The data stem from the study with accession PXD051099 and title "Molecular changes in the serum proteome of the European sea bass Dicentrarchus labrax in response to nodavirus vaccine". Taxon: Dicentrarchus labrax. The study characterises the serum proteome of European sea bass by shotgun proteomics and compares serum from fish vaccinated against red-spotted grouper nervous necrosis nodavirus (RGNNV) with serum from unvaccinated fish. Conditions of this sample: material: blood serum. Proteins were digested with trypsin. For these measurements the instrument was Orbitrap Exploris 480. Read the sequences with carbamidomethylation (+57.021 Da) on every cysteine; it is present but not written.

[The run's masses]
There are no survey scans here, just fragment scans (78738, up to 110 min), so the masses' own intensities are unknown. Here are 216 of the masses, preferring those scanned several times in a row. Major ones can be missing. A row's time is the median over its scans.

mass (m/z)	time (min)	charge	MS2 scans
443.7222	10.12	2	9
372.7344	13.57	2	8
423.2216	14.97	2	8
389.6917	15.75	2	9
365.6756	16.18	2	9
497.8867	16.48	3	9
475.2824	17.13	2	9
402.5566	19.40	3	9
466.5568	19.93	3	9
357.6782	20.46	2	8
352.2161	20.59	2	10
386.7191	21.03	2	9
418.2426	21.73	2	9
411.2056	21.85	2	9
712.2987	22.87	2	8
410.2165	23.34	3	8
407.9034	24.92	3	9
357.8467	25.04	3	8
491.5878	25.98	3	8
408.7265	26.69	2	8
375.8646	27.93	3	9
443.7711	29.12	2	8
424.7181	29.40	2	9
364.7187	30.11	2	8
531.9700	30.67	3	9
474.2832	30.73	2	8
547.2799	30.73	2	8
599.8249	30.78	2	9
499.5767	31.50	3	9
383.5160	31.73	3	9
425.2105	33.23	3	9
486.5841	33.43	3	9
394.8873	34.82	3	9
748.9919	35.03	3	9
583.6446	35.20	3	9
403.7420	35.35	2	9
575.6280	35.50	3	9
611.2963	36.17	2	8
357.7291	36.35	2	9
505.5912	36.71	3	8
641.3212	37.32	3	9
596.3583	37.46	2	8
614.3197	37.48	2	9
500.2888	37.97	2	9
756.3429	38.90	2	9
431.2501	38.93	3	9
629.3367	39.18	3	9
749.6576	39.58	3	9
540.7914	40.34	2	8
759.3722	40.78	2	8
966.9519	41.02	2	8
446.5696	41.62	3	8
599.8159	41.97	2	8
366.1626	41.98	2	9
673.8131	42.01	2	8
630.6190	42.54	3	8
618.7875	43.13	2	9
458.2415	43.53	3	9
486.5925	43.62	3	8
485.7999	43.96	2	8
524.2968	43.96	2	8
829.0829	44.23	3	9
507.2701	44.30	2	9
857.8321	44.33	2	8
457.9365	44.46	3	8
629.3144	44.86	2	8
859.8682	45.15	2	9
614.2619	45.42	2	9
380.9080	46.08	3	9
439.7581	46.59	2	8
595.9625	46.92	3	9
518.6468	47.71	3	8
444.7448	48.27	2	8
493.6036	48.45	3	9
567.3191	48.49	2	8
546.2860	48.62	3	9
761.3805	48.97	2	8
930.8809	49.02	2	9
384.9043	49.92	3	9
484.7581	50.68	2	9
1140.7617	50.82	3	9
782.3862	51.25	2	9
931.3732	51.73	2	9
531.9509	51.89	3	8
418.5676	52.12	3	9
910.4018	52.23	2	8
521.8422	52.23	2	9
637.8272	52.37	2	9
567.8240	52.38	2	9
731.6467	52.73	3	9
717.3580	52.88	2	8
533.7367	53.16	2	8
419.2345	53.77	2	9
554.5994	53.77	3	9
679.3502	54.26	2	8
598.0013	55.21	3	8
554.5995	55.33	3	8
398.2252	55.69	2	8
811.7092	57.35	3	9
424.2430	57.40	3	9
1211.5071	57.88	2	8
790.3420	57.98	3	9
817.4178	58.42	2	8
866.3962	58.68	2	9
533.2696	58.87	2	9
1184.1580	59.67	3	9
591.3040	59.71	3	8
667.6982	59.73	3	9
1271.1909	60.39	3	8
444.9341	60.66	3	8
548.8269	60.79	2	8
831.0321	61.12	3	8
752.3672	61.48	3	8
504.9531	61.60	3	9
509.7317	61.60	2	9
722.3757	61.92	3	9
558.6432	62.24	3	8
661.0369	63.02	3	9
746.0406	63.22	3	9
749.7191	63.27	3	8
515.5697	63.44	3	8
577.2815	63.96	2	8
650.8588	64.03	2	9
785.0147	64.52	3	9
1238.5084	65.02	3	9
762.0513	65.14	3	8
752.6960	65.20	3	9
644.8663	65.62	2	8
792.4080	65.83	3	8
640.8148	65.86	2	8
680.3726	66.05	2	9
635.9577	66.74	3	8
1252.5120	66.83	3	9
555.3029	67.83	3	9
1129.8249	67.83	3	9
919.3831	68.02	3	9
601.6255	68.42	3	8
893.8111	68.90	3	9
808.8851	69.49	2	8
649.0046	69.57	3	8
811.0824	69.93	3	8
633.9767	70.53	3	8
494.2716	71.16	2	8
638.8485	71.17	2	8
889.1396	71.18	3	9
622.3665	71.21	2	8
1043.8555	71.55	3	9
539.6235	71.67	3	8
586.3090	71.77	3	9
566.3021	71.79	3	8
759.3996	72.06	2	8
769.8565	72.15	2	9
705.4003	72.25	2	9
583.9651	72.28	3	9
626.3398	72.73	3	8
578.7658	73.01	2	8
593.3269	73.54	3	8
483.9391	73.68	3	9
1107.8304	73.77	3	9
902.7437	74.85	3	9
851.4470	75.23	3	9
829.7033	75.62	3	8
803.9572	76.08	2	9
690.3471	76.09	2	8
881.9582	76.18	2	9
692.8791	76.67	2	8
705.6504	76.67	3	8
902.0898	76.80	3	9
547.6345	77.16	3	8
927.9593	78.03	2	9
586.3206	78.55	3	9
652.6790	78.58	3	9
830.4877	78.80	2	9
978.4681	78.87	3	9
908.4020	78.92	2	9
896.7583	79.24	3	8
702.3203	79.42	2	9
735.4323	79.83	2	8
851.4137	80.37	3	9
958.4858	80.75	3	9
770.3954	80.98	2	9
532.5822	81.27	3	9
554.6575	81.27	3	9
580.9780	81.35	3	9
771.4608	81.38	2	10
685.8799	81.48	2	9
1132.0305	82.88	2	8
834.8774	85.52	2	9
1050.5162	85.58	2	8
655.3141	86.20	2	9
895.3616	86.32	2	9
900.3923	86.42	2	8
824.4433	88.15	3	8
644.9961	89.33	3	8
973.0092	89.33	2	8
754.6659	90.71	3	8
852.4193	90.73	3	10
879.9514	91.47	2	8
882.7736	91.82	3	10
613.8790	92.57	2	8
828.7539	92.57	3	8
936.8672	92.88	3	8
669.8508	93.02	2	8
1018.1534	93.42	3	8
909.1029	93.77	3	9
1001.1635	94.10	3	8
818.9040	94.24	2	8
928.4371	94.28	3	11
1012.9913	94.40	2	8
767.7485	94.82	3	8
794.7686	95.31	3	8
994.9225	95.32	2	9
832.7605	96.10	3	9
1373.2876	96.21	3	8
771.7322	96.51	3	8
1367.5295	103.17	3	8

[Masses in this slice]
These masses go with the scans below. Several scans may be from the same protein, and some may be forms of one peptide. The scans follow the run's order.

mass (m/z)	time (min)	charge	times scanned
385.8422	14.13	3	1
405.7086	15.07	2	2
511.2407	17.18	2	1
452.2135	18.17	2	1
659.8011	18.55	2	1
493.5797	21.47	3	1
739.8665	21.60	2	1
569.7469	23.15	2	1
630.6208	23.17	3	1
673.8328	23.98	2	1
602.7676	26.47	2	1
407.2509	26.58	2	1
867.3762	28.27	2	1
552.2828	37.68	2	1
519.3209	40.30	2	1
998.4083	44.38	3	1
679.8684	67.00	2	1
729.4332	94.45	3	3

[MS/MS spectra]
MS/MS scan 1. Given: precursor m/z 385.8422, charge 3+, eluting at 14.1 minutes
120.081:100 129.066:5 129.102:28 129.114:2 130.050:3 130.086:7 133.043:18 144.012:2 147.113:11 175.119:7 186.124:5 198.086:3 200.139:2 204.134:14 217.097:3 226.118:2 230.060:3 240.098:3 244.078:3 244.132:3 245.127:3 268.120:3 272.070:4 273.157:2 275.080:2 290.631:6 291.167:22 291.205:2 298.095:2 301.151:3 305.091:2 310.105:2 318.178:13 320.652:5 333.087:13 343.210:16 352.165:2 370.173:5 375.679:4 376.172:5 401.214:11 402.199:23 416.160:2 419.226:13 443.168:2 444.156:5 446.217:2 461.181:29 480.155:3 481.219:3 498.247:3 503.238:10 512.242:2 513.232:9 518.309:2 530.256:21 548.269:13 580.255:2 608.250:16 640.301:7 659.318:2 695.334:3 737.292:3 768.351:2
Call: CNLQHCPAR
Posterior probability: 90%
Protein: A disintegrin and metalloproteinase with thrombospondin motifs 13 (adamts13, A0A8C4IU10)
Labelled peaks:
| m/z | ion |
|---|---|
| 133.04 | a1 |
| 343.21 | y3 |
| 503.24 | y4 |
| 175.12 | y1 |
| 640.30 | y5 |
| 376.17 | y6-NH3²⁺ |
| 320.65 | y5²⁺ |
| 498.25 | y8²⁺ |
| 275.08 | b2 |
| 768.35 | y6 |
| 129.11 | R immonium |

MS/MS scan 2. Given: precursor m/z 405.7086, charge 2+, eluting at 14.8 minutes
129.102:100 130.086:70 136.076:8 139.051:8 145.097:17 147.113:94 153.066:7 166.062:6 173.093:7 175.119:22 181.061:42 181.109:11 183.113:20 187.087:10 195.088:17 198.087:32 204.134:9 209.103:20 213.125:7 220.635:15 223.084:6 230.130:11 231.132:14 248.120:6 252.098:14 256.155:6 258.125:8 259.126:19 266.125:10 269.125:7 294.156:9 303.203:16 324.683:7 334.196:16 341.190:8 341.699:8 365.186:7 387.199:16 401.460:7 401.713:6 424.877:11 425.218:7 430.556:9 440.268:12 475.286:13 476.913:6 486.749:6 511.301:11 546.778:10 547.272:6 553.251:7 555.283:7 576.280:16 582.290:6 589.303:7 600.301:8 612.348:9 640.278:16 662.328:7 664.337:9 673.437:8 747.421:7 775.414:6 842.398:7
Call: unassigned

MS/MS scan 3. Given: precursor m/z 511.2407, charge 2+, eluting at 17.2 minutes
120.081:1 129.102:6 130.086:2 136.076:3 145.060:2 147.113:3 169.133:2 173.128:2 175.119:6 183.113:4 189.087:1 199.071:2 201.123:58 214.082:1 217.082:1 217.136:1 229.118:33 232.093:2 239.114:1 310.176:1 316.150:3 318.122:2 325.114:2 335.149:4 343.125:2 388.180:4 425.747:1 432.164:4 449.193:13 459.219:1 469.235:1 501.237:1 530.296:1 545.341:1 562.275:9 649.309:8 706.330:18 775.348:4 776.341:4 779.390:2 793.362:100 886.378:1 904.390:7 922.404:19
Call: VESGSLNCR
Posterior probability: 99%
Protein: A disintegrin and metalloproteinase with thrombospondin motifs 13 (adamts13, A0A8C4IU10)
Labelled peaks:
| m/z | ion |
|---|---|
| 793.36 | y7 |
| 201.12 | a2 |
| 229.12 | b2 |
| 922.40 | y8 |
| 706.33 | y6 |
| 449.19 | y3 |
| 562.28 | y4 |
| 649.31 | y5 |
| 904.39 | y8-H2O |
| 175.12 | y1 |
| 775.35 | y7-H2O |
| 776.34 | y7-NH3 |
| 432.16 | y3-NH3 |
| 388.18 | y7-H2O²⁺ |
| 335.15 | y2 |
| 316.15 | b3 |
| 145.06 | internal-SG |
| 318.12 | y2-NH3 |
| 232.09 | internal-SGS |
| 199.07 | internal-ES-H2O |
| 217.08 | internal-ES |
| 189.09 | internal-ES-CO |
| 214.08 | internal-SGS-H2O |

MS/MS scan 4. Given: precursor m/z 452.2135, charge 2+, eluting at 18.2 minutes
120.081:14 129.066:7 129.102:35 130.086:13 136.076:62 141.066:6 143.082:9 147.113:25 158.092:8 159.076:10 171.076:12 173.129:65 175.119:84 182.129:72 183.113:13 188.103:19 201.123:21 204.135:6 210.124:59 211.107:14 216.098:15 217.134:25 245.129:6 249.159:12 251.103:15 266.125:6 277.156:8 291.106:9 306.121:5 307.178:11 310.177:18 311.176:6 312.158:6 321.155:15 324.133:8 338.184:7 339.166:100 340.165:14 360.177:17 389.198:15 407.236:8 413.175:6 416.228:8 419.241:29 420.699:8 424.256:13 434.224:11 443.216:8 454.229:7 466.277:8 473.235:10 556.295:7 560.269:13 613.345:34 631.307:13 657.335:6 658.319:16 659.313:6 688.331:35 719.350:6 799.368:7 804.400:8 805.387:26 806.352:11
Call: NTGASYYK
Posterior probability: 99%
Protein: Ig-like domain-containing protein (A0A8P4KIW2)
Labelled peaks:
| m/z | ion |
|---|---|
| 136.08 | Y immonium |
| 129.10 | y1-H2O |
| 688.33 | y6 |
| 147.11 | y1 |
| 188.10 | a2 |
| 310.18 | y2 |
| 216.10 | b2 |
| 560.27 | y4 |
| 130.09 | y1-NH3 |
| 631.31 | y5 |
| 473.24 | y3 |
| 413.18 | b5-H2O |

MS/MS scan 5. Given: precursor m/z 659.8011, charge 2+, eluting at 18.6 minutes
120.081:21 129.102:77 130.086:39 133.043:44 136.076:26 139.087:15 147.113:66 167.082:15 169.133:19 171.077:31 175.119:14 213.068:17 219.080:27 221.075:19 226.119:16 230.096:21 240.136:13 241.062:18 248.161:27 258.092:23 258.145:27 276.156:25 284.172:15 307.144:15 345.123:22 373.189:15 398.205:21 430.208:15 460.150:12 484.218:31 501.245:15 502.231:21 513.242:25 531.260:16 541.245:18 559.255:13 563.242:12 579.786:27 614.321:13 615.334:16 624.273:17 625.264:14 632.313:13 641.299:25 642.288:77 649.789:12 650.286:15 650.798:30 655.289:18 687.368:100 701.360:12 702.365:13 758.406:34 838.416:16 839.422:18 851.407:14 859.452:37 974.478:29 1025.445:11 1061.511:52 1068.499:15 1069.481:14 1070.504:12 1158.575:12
Call: CPSDTAPNTVEK
Posterior probability: 99%
Protein: A disintegrin and metalloproteinase with thrombospondin motifs 13 (adamts13, A0A8C4IU10)
Labelled peaks:
| m/z | ion |
|---|---|
| 687.37 | y6 |
| 129.10 | y1-H2O |
| 147.11 | y1 |
| 1061.51 | y10 |
| 133.04 | a1 |
| 130.09 | y1-NH3 |
| 859.45 | y8 |
| 758.41 | y7 |
| 650.80 | p-H2O²⁺ |
| 974.48 | y9 |
| 258.15 | y2-H2O |
| 579.79 | y11²⁺ |
| 276.16 | y2 |
| 258.09 | b2 |
| 345.12 | b3 |
| 230.10 | a2 |
| 531.26 | y10²⁺ |
| 460.15 | b4 |
| 1158.58 | y11 |
| 1025.45 | b10-H2O |

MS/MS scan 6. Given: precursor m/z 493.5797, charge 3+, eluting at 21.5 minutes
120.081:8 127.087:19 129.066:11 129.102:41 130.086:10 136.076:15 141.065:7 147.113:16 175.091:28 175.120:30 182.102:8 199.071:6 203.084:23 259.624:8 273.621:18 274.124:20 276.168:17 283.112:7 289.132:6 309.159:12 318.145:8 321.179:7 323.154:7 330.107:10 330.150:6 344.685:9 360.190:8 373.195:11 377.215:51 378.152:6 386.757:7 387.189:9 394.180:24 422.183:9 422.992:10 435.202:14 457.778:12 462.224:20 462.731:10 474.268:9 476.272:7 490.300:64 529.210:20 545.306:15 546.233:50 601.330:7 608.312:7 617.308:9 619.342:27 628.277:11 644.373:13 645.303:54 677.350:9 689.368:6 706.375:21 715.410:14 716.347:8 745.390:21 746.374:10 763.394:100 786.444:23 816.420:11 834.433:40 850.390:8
Call: KCEQVAGSELTTR
Posterior probability: 99%
Protein: A disintegrin and metalloproteinase with thrombospondin motifs 13 (adamts13, A0A8C4IU10)
Labelled peaks:
| m/z | ion |
|---|---|
| 763.39 | y7 |
| 490.30 | y4 |
| 645.30 | b5 |
| 377.22 | y3 |
| 546.23 | b4 |
| 834.43 | y8 |
| 175.12 | y1 |
| 619.34 | y5 |
| 706.38 | y6 |
| 745.39 | y7-H2O |
| 529.21 | b4-NH3 |
| 273.62 | b4²⁺ |
| 276.17 | y2 |
| 628.28 | b5-NH3 |
| 373.20 | y7-H2O²⁺ |
| 129.07 | internal-AG |
| 816.42 | y8-H2O |
| 746.37 | y7-NH3 |
| 344.69 | y6-H2O²⁺ |
| 422.18 | b8-NH3²⁺ |
| 387.19 | b7²⁺ |
| 617.31 | a5 |
| 716.35 | b6 |
| 360.19 | y3-NH3 |
| 323.15 | b5²⁺ |
| 601.33 | y5-H2O |
| 289.13 | b2 |

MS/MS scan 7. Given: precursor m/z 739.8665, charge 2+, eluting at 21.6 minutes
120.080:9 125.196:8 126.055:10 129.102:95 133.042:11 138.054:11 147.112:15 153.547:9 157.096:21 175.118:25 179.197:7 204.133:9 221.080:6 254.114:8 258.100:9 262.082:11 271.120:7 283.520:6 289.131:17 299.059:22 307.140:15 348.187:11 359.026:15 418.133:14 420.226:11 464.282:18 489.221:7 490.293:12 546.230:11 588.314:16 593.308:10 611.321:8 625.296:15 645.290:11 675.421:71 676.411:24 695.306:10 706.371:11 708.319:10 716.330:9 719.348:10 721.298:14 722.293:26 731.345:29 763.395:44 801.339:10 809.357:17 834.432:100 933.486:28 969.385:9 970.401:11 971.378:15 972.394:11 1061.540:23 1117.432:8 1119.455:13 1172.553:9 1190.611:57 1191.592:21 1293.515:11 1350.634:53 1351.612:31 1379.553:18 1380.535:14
The same neutral mass as scan 6, in a different charge state and at about the same time. Recurring here: that scan's b2, b4, b5, y1, y4, y6, y7 and y8.
Call: KCEQVAGSELTTR
Posterior probability: 99%
Protein: A disintegrin and metalloproteinase with thrombospondin motifs 13 (adamts13, A0A8C4IU10)
Labelled peaks:
| m/z | ion |
|---|---|
| 834.43 | y8 |
| 1190.61 | y11 |
| 1350.63 | y12 |
| 763.40 | y7 |
| 731.35 | p-NH3²⁺ |
| 933.49 | y9 |
| 175.12 | y1 |
| 1061.54 | y10 |
| 289.13 | b2 |
| 418.13 | internal-CEQ |
| 490.29 | y4 |
| 706.37 | y6 |
| 972.39 | b9-NH3 |
| 645.29 | b5 |
| 546.23 | b4 |
| 133.04 | C(cam) immonium |
| 716.33 | b6 |
| 271.12 | b2-H2O |

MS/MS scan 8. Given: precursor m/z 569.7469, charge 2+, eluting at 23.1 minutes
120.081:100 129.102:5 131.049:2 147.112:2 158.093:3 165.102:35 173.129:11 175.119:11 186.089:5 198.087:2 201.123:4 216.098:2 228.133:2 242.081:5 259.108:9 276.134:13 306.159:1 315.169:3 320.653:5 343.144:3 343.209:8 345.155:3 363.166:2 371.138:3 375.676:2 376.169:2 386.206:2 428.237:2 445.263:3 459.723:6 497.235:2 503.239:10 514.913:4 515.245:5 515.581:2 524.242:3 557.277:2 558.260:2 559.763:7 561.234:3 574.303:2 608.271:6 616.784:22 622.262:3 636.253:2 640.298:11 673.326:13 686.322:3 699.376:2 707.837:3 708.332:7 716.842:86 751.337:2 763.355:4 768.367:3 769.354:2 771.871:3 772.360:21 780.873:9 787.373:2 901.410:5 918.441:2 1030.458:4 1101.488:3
Call: CN[Ammonia-loss]LQHCPAR
Posterior probability: 25%
Other contenders: CNLQ[Ammonia-loss]HCPAR (confidence 15%)
The peaks do not settle the modification site.
Protein: A disintegrin and metalloproteinase with thrombospondin motifs 13 (adamts13, A0A8C4IU10), if the peptide is right
Labelled peaks for the first candidate:
| m/z | ion |
|---|---|
| 175.12 | y1 |
| 640.30 | y5 |
| 503.24 | y4 |
| 343.21 | y3 |
| 320.65 | y5²⁺ |
| 561.23 | p-NH3²⁺ |
| 371.14 | b3 |
| 158.09 | y1-NH3 |
| 343.14 | a3 |
| 751.34 | y6-NH3 |
| 636.25 | b5 |
| 376.17 | y6-NH3²⁺ |

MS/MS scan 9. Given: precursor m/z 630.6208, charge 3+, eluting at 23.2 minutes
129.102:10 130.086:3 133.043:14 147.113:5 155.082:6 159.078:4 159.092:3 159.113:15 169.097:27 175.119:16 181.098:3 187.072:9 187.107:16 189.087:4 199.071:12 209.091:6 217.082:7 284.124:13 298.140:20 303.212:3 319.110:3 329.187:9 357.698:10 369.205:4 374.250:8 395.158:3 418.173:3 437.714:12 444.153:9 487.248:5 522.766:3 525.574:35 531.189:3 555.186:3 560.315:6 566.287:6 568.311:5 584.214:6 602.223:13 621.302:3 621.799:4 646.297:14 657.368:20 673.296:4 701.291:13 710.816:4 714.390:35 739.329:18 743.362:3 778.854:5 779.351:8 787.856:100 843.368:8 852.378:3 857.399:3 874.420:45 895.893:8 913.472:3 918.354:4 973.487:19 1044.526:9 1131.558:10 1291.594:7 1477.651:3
Call: VSEPGECSAVCGPGEAKR
Posterior probability: 99%
Protein: A disintegrin and metalloproteinase with thrombospondin motifs 13 (adamts13, A0A8C4IU10)
Labelled peaks:
| m/z | ion |
|---|---|
| 787.86 | y15²⁺ |
| 874.42 | y8 |
| 714.39 | y7 |
| 525.57 | y15³⁺ |
| 169.10 | b2-H2O |
| 657.37 | y6 |
| 298.14 | b3-H2O |
| 973.49 | y9 |
| 739.33 | y14²⁺ |
| 187.11 | b2 |
| 175.12 | y1 |
| 159.11 | a2 |
| 133.04 | C(cam) immonium |
| 646.30 | y12²⁺ |
| 602.22 | internal-PGECSA |
| 284.12 | internal-EPG |
| 199.07 | internal-SE-H2O |
| 437.71 | y8²⁺ |
| 1131.56 | y11 |
| 357.70 | y7²⁺ |
| 444.15 | internal-PGEC |
| 329.19 | y6²⁺ |
| 1044.53 | y10 |
| 187.07 | internal-GE |
| 374.25 | y3 |
| 843.37 | y16-H2O²⁺ |
| 779.35 | y15-H2O²⁺+i |
| 895.89 | y17²⁺ |
| 1291.59 | y12 |
| 217.08 | internal-SE |
| 155.08 | internal-PG |
| 566.29 | y11²⁺ |
| 560.32 | y5 |
| 778.85 | y15-H2O²⁺ |
| 487.25 | y9²⁺ |
| 710.82 | y13²⁺ |
| 189.09 | internal-SE-CO |
| 159.08 | internal-SA |
| 522.77 | y10²⁺ |
| 852.38 | y16²⁺ |
| 531.19 | internal-PGECS |
| 857.40 | y8-NH3 |
| 1477.65 | y14 |
| 303.21 | y2 |
| 418.17 | internal-CSAV |

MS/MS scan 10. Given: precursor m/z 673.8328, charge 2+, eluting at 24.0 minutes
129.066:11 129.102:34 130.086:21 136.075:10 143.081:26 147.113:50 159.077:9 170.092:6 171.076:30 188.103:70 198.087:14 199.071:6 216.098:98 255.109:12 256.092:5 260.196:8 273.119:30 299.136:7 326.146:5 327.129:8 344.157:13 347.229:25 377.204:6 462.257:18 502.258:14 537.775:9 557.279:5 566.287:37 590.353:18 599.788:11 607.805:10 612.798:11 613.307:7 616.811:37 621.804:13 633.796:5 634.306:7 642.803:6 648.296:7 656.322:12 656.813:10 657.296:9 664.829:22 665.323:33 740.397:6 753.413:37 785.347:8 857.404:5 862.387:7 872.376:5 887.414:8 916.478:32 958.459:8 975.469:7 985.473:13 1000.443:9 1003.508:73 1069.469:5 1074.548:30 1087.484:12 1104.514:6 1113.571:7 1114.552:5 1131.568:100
Compared with scan 4, the neutral mass is about 443.24 Da heavier. Shared peaks include scan 4's b2 and y1. Shifted by that mass: that scan's y2 to 753.41 (y6 here), y3 to 916.48 (y7 here), y4 to 1003.51 (y8 here), y5 to 1074.55 (y9 here), y6 to 1131.57 (y10 here).
Call: NTGASYYKDSLK
Posterior probability: 99%
Protein: Ig-like domain-containing protein (A0A8P4KIW2)
Labelled peaks:
| m/z | ion |
|---|---|
| 1131.57 | y10 |
| 216.10 | b2 |
| 1003.51 | y8 |
| 188.10 | a2 |
| 147.11 | y1 |
| 566.29 | y10²⁺ |
| 753.41 | y6 |
| 616.81 | y11²⁺ |
| 129.10 | y1-H2O |
| 665.32 | p-NH3²⁺ |
| 916.48 | y7 |
| 273.12 | b3 |
| 1074.55 | y9 |
| 347.23 | y3 |
| 664.83 | p-H2O²⁺ |
| 130.09 | y1-NH3 |
| 590.35 | y5 |
| 462.26 | y4 |
| 502.26 | y8²⁺ |
| 198.09 | b2-H2O |
| 344.16 | b4 |
| 255.11 | b3-H2O |
| 129.07 | internal-GA |
| 607.81 | y11-H2O²⁺ |
| 136.08 | Y immonium |
| 537.78 | y9²⁺ |
| 1000.44 | b9 |
| 159.08 | internal-TG |
| 260.20 | y2 |
| 327.13 | b4-NH3 |
| 199.07 | b2-NH3 |
| 326.15 | b4-H2O |
| 557.28 | y10-H2O²⁺ |
| 1114.55 | y10-NH3 |
| 1069.47 | b10-H2O |
| 256.09 | b3-NH3 |

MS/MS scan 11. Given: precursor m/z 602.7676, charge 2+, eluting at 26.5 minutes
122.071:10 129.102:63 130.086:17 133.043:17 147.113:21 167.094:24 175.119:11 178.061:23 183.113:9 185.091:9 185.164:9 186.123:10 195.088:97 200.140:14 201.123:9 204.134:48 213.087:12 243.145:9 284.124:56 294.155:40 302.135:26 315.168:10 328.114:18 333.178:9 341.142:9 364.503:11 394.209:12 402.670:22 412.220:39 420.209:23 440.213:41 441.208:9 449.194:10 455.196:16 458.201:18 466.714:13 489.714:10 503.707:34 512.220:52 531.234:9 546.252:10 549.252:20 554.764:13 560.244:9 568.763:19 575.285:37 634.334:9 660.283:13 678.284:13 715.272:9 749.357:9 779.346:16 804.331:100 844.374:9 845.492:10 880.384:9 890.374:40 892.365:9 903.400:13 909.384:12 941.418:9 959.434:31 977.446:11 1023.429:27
Call: DSVVPEENCR
Posterior probability: 90%
Protein: A disintegrin and metalloproteinase with thrombospondin motifs 13 (adamts13, A0A8C4IU10)
Labelled peaks:
| m/z | ion |
|---|---|
| 804.33 | y6 |
| 284.12 | b3-H2O |
| 302.14 | b3 |
| 402.67 | y6²⁺ |
| 133.04 | C(cam) immonium |
| 903.40 | y7 |
| 175.12 | y1 |
| 449.19 | y3 |

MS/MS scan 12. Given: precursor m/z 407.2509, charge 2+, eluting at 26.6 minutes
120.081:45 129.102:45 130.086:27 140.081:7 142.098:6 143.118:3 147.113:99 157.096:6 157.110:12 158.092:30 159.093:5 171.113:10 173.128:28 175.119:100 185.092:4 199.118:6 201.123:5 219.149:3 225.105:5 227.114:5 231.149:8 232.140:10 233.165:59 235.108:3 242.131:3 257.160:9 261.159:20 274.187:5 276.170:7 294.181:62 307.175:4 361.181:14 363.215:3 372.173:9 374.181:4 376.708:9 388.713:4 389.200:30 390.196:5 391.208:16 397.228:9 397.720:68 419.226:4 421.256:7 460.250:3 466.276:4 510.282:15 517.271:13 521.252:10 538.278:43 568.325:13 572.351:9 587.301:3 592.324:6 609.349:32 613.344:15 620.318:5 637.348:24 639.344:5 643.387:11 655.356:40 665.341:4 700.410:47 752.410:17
Call: IGAGQVIR
Posterior probability: 90%
Protein: peptidylprolyl isomerase (LOC127365409, A0A8P4G2E0)
Labelled peaks:
| m/z | ion |
|---|---|
| 175.12 | y1 |
| 700.41 | y7 |
| 158.09 | y1-NH3 |
| 643.39 | y6 |
| 171.11 | b2 |
| 572.35 | y5 |
| 143.12 | a2 |
Probably mixed in: TVKEELGVEGR/3 at m/z 406.22, with b2 201.12, y2 232.14, y3 361.18, y4 460.25, y5 517.27, b5 587.30

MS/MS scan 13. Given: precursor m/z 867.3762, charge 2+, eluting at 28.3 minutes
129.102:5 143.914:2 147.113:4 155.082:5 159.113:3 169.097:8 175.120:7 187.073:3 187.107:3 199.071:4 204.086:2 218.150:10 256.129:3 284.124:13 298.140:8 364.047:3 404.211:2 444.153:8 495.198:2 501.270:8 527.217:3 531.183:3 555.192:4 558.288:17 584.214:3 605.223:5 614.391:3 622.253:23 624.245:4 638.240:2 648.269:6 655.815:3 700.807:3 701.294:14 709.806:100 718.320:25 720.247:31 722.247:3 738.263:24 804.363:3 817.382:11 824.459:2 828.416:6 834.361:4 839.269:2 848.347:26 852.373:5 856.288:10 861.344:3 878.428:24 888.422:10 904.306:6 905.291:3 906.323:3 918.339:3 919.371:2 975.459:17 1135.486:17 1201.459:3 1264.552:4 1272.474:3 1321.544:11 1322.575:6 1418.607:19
Relative to scan 9, the neutral mass is about 156.10 Da lighter. Recurring here: that scan's b2. Shifted by that mass: scan 9's y2 to 147.11 (y1 here), y3 to 218.15 (y2 here), y5 to 404.21 (y4 here), y6 to 501.27 (y5 here), y7 to 558.29 (y6 here).
Call: VSEPGECSAVCGPGEAK
Posterior probability: 99%
Protein: A disintegrin and metalloproteinase with thrombospondin motifs 13 (adamts13, A0A8C4IU10)
Labelled peaks:
| m/z | ion |
|---|---|
| 709.81 | y14²⁺ |
| 718.32 | y7 |
| 1418.61 | y14 |
| 558.29 | y6 |
| 975.46 | y10 |
| 1135.49 | y11 |
| 701.29 | y7-NH3 |
| 284.12 | internal-EPG |
| 1321.54 | y13 |
| 817.38 | y8 |
| 218.15 | y2 |
| 888.42 | y9 |
| 298.14 | b3-H2O |
| 169.10 | b2-H2O |
| 501.27 | y5 |
| 444.15 | internal-PGEC |
| 129.10 | y1-H2O |
| 155.08 | internal-PG |
| 147.11 | y1 |
| 624.25 | y12-NH3²⁺ |
| 159.11 | a2 |
| 187.11 | b2 |
| 700.81 | y14-H2O²⁺ |
| 187.07 | internal-GE |
| 404.21 | y4 |

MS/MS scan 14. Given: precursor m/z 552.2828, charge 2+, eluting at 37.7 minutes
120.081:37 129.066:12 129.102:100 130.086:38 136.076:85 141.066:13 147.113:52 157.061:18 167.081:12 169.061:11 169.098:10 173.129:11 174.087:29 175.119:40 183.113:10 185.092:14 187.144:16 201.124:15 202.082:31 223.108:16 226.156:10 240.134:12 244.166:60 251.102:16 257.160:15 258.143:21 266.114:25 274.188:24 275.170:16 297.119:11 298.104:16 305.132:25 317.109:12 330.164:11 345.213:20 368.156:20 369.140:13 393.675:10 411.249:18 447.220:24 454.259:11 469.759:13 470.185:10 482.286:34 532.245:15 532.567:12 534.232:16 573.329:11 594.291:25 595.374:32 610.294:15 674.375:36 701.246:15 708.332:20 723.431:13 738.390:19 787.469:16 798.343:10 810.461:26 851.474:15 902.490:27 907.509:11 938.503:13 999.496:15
Call: NSDLTDITPK
Posterior probability: 99%
Protein: A disintegrin and metalloproteinase with thrombospondin motifs 13 (adamts13, A0A8C4IU10)
Labelled peaks:
| m/z | ion |
|---|---|
| 129.10 | y1-H2O |
| 244.17 | y2 |
| 147.11 | y1 |
| 130.09 | y1-NH3 |
| 674.38 | y6 |
| 202.08 | b2 |
| 174.09 | a2 |
| 902.49 | y8 |
| 345.21 | y3 |
| 787.47 | y7 |
| 317.11 | b3 |
| 573.33 | y5 |
| 330.16 | internal-DLT |
| 226.16 | y2-H2O |
Probably mixed in: ANAHCM[Oxidation]LMNFGDQK/3 at m/z 551.57, with y2 275.17, y4 447.22, y5 594.29, b6 701.25, y6 708.33

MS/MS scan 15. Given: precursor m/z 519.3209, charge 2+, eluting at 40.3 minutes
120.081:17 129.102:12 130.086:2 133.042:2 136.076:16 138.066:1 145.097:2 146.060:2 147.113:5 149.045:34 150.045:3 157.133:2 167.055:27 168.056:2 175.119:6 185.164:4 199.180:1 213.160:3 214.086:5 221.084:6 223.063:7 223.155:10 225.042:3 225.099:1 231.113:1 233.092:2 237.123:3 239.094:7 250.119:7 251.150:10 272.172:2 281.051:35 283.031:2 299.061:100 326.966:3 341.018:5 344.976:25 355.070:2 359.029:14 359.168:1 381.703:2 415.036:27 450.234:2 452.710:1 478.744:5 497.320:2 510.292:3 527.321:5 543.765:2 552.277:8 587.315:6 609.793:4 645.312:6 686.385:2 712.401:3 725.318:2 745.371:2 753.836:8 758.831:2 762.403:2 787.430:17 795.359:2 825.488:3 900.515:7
Call: VLINAPPSVK
Posterior probability: 60%
Protein: A disintegrin and metalloproteinase with thrombospondin motifs 13 (adamts13, A0A8C4IU10), if the peptide is right
Labelled peaks:
| m/z | ion |
|---|---|
| 129.10 | y1-H2O |
| 527.32 | y5 |
| 147.11 | y1 |
| 185.16 | a2 |
| 712.40 | y7 |
| 213.16 | b2 |
| 825.49 | y8 |
| 510.29 | y5-NH3 |
| 130.09 | y1-NH3 |
Probably mixed in: HLTVPVSER/2 at m/z 519.29, with y1 175.12, b2 251.15, y5 587.32, y6 686.39, y7 787.43, y8 900.52

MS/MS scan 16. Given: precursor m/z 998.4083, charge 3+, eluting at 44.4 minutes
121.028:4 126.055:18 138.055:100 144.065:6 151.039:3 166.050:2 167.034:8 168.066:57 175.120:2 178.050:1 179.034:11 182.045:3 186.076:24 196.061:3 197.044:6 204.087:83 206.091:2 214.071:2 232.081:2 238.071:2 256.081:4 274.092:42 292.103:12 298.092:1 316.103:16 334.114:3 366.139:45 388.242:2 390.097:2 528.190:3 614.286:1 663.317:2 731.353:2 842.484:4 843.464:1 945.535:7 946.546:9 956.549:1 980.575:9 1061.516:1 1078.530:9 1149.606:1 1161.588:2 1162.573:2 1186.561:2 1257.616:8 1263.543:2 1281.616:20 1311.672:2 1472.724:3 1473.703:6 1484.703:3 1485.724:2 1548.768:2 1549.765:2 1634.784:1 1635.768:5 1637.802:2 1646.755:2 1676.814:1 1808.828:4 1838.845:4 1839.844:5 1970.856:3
Call: no reliable match

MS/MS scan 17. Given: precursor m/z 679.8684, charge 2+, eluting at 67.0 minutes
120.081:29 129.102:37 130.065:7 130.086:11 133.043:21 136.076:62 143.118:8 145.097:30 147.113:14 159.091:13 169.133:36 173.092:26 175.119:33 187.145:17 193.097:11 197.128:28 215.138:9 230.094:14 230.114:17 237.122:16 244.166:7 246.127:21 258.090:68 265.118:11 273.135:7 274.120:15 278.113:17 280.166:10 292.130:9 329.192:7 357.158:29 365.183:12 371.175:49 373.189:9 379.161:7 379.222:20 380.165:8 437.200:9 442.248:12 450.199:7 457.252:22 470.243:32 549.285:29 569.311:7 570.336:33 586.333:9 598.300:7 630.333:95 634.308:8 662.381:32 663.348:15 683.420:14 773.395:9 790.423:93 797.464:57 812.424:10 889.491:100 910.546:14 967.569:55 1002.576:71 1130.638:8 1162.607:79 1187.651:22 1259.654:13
Call: VPCLVQICTLR
Posterior probability: 99%
Protein: A disintegrin and metalloproteinase with thrombospondin motifs 13 (adamts13, A0A8C4IU10)
Labelled peaks:
| m/z | ion |
|---|---|
| 889.49 | y7 |
| 630.33 | y10²⁺ |
| 790.42 | y6 |
| 1162.61 | y9 |
| 1002.58 | y8 |
| 258.09 | internal-PC |
| 371.18 | internal-PCL |
| 169.13 | a2 |
| 175.12 | y1 |
| 470.24 | b4 |
| 357.16 | b3 |
| 549.29 | y4 |
| 197.13 | b2 |
| 246.13 | internal-CL-CO |
| 133.04 | C(cam) immonium |
| 187.15 | internal-TL-CO |
| 274.12 | internal-CL |
| 230.09 | internal-PC-CO |
| 1259.65 | y10 |
| 442.25 | a4 |
| 773.40 | y6-NH3 |
| 373.19 | internal-CLV |
| 215.14 | internal-TL |
| 598.30 | internal-PCLVQ |
| 569.31 | b5 |
Probably mixed in: TAGYGINILGAGPR/2 at m/z 680.37, with b2 173.09, b3 230.11, y3 329.19, b5 450.20, y5 457.25, y6 570.34, y7 683.42, y8 797.46, y9 910.55, y10 967.57, y11 1130.64, y12 1187.65

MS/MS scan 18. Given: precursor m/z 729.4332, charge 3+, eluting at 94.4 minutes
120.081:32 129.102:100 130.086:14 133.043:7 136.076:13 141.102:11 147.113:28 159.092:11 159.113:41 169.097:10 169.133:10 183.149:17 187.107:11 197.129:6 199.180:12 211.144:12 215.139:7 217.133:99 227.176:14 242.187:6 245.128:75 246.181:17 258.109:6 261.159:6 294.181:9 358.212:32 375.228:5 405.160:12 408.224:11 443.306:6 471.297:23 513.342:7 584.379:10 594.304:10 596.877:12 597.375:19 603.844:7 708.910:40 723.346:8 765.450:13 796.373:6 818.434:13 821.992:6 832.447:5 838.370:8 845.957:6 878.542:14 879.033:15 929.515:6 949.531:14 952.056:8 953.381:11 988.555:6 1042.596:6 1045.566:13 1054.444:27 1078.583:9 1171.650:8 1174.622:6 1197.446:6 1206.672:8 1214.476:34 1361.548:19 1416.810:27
Call: SVPFIIIPIKEGQYLIEVK
Posterior probability: 75%
Labelled peaks:
| m/z | ion |
|---|---|
| 129.10 | y1-H2O |
| 159.11 | a2 |
| 708.91 | y12²⁺ |
| 120.08 | F immonium |
| 358.21 | internal-PFI |
| 147.11 | y1 |
| 1416.81 | y12 |
| 471.30 | internal-PFII |
| 246.18 | y2 |
| 878.54 | y15²⁺ |
| 130.09 | y1-NH3 |
| 949.53 | y8 |
| 765.45 | y13²⁺ |
| 136.08 | Y immonium |
| 187.11 | b2 |
| 584.38 | internal-PFIII |
| 169.10 | b2-H2O |
| 1078.58 | y9 |
| 1206.67 | y10 |
| 603.84 | y10²⁺ |
| 821.99 | y14²⁺ |
| 375.23 | y3 |

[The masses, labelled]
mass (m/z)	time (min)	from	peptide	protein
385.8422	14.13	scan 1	CNLQHCPAR	adamts13
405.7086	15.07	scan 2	unknown	-
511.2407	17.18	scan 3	VESGSLNCR	adamts13
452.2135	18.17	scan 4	NTGASYYK	Ig-like domain-containing protein (A0A8P4KIW2)
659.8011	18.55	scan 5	CPSDTAPNTVEK	adamts13
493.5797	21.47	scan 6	KCEQVAGSELTTR	adamts13
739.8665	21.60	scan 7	KCEQVAGSELTTR	adamts13
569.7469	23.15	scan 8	CN[Ammonia-loss]LQHCPAR (only a guess)	adamts13, if the peptide is right
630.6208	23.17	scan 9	VSEPGECSAVCGPGEAKR	adamts13
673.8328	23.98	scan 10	NTGASYYKDSLK	Ig-like domain-containing protein (A0A8P4KIW2)
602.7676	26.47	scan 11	DSVVPEENCR	adamts13
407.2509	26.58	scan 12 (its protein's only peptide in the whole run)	IGAGQVIR	peptidylprolyl isomerase (A0A8P4G2E0) (rests on one peptide)
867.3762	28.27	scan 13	VSEPGECSAVCGPGEAK	adamts13
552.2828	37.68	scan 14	NSDLTDITPK	adamts13
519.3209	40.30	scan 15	VLINAPPSVK (uncertain)	adamts13, if the peptide is right
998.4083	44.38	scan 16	unknown	-
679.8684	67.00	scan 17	VPCLVQICTLR	adamts13
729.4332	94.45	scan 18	SVPFIIIPIKEGQYLIEVK (uncertain)	-

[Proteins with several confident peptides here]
- Scans 1, 3, 5, 6, 7, 9, 11, 13, 14 and 17: 9 peptides of A disintegrin and metalloproteinase with thrombospondin motifs 13 (adamts13, A0A8C4IU10). These scans cover residues 661-670, 770-790, 793-810, 1025-1034, 1043-1053, 1195-1203 and 1219-1231 of its 1374 residues. Scans 8 and 15 may belong here too.
- Scans 4 and 10: 2 peptides of Ig-like domain-containing protein (A0A8P4KIW2). These scans cover residues 79-90 of its 126 residues.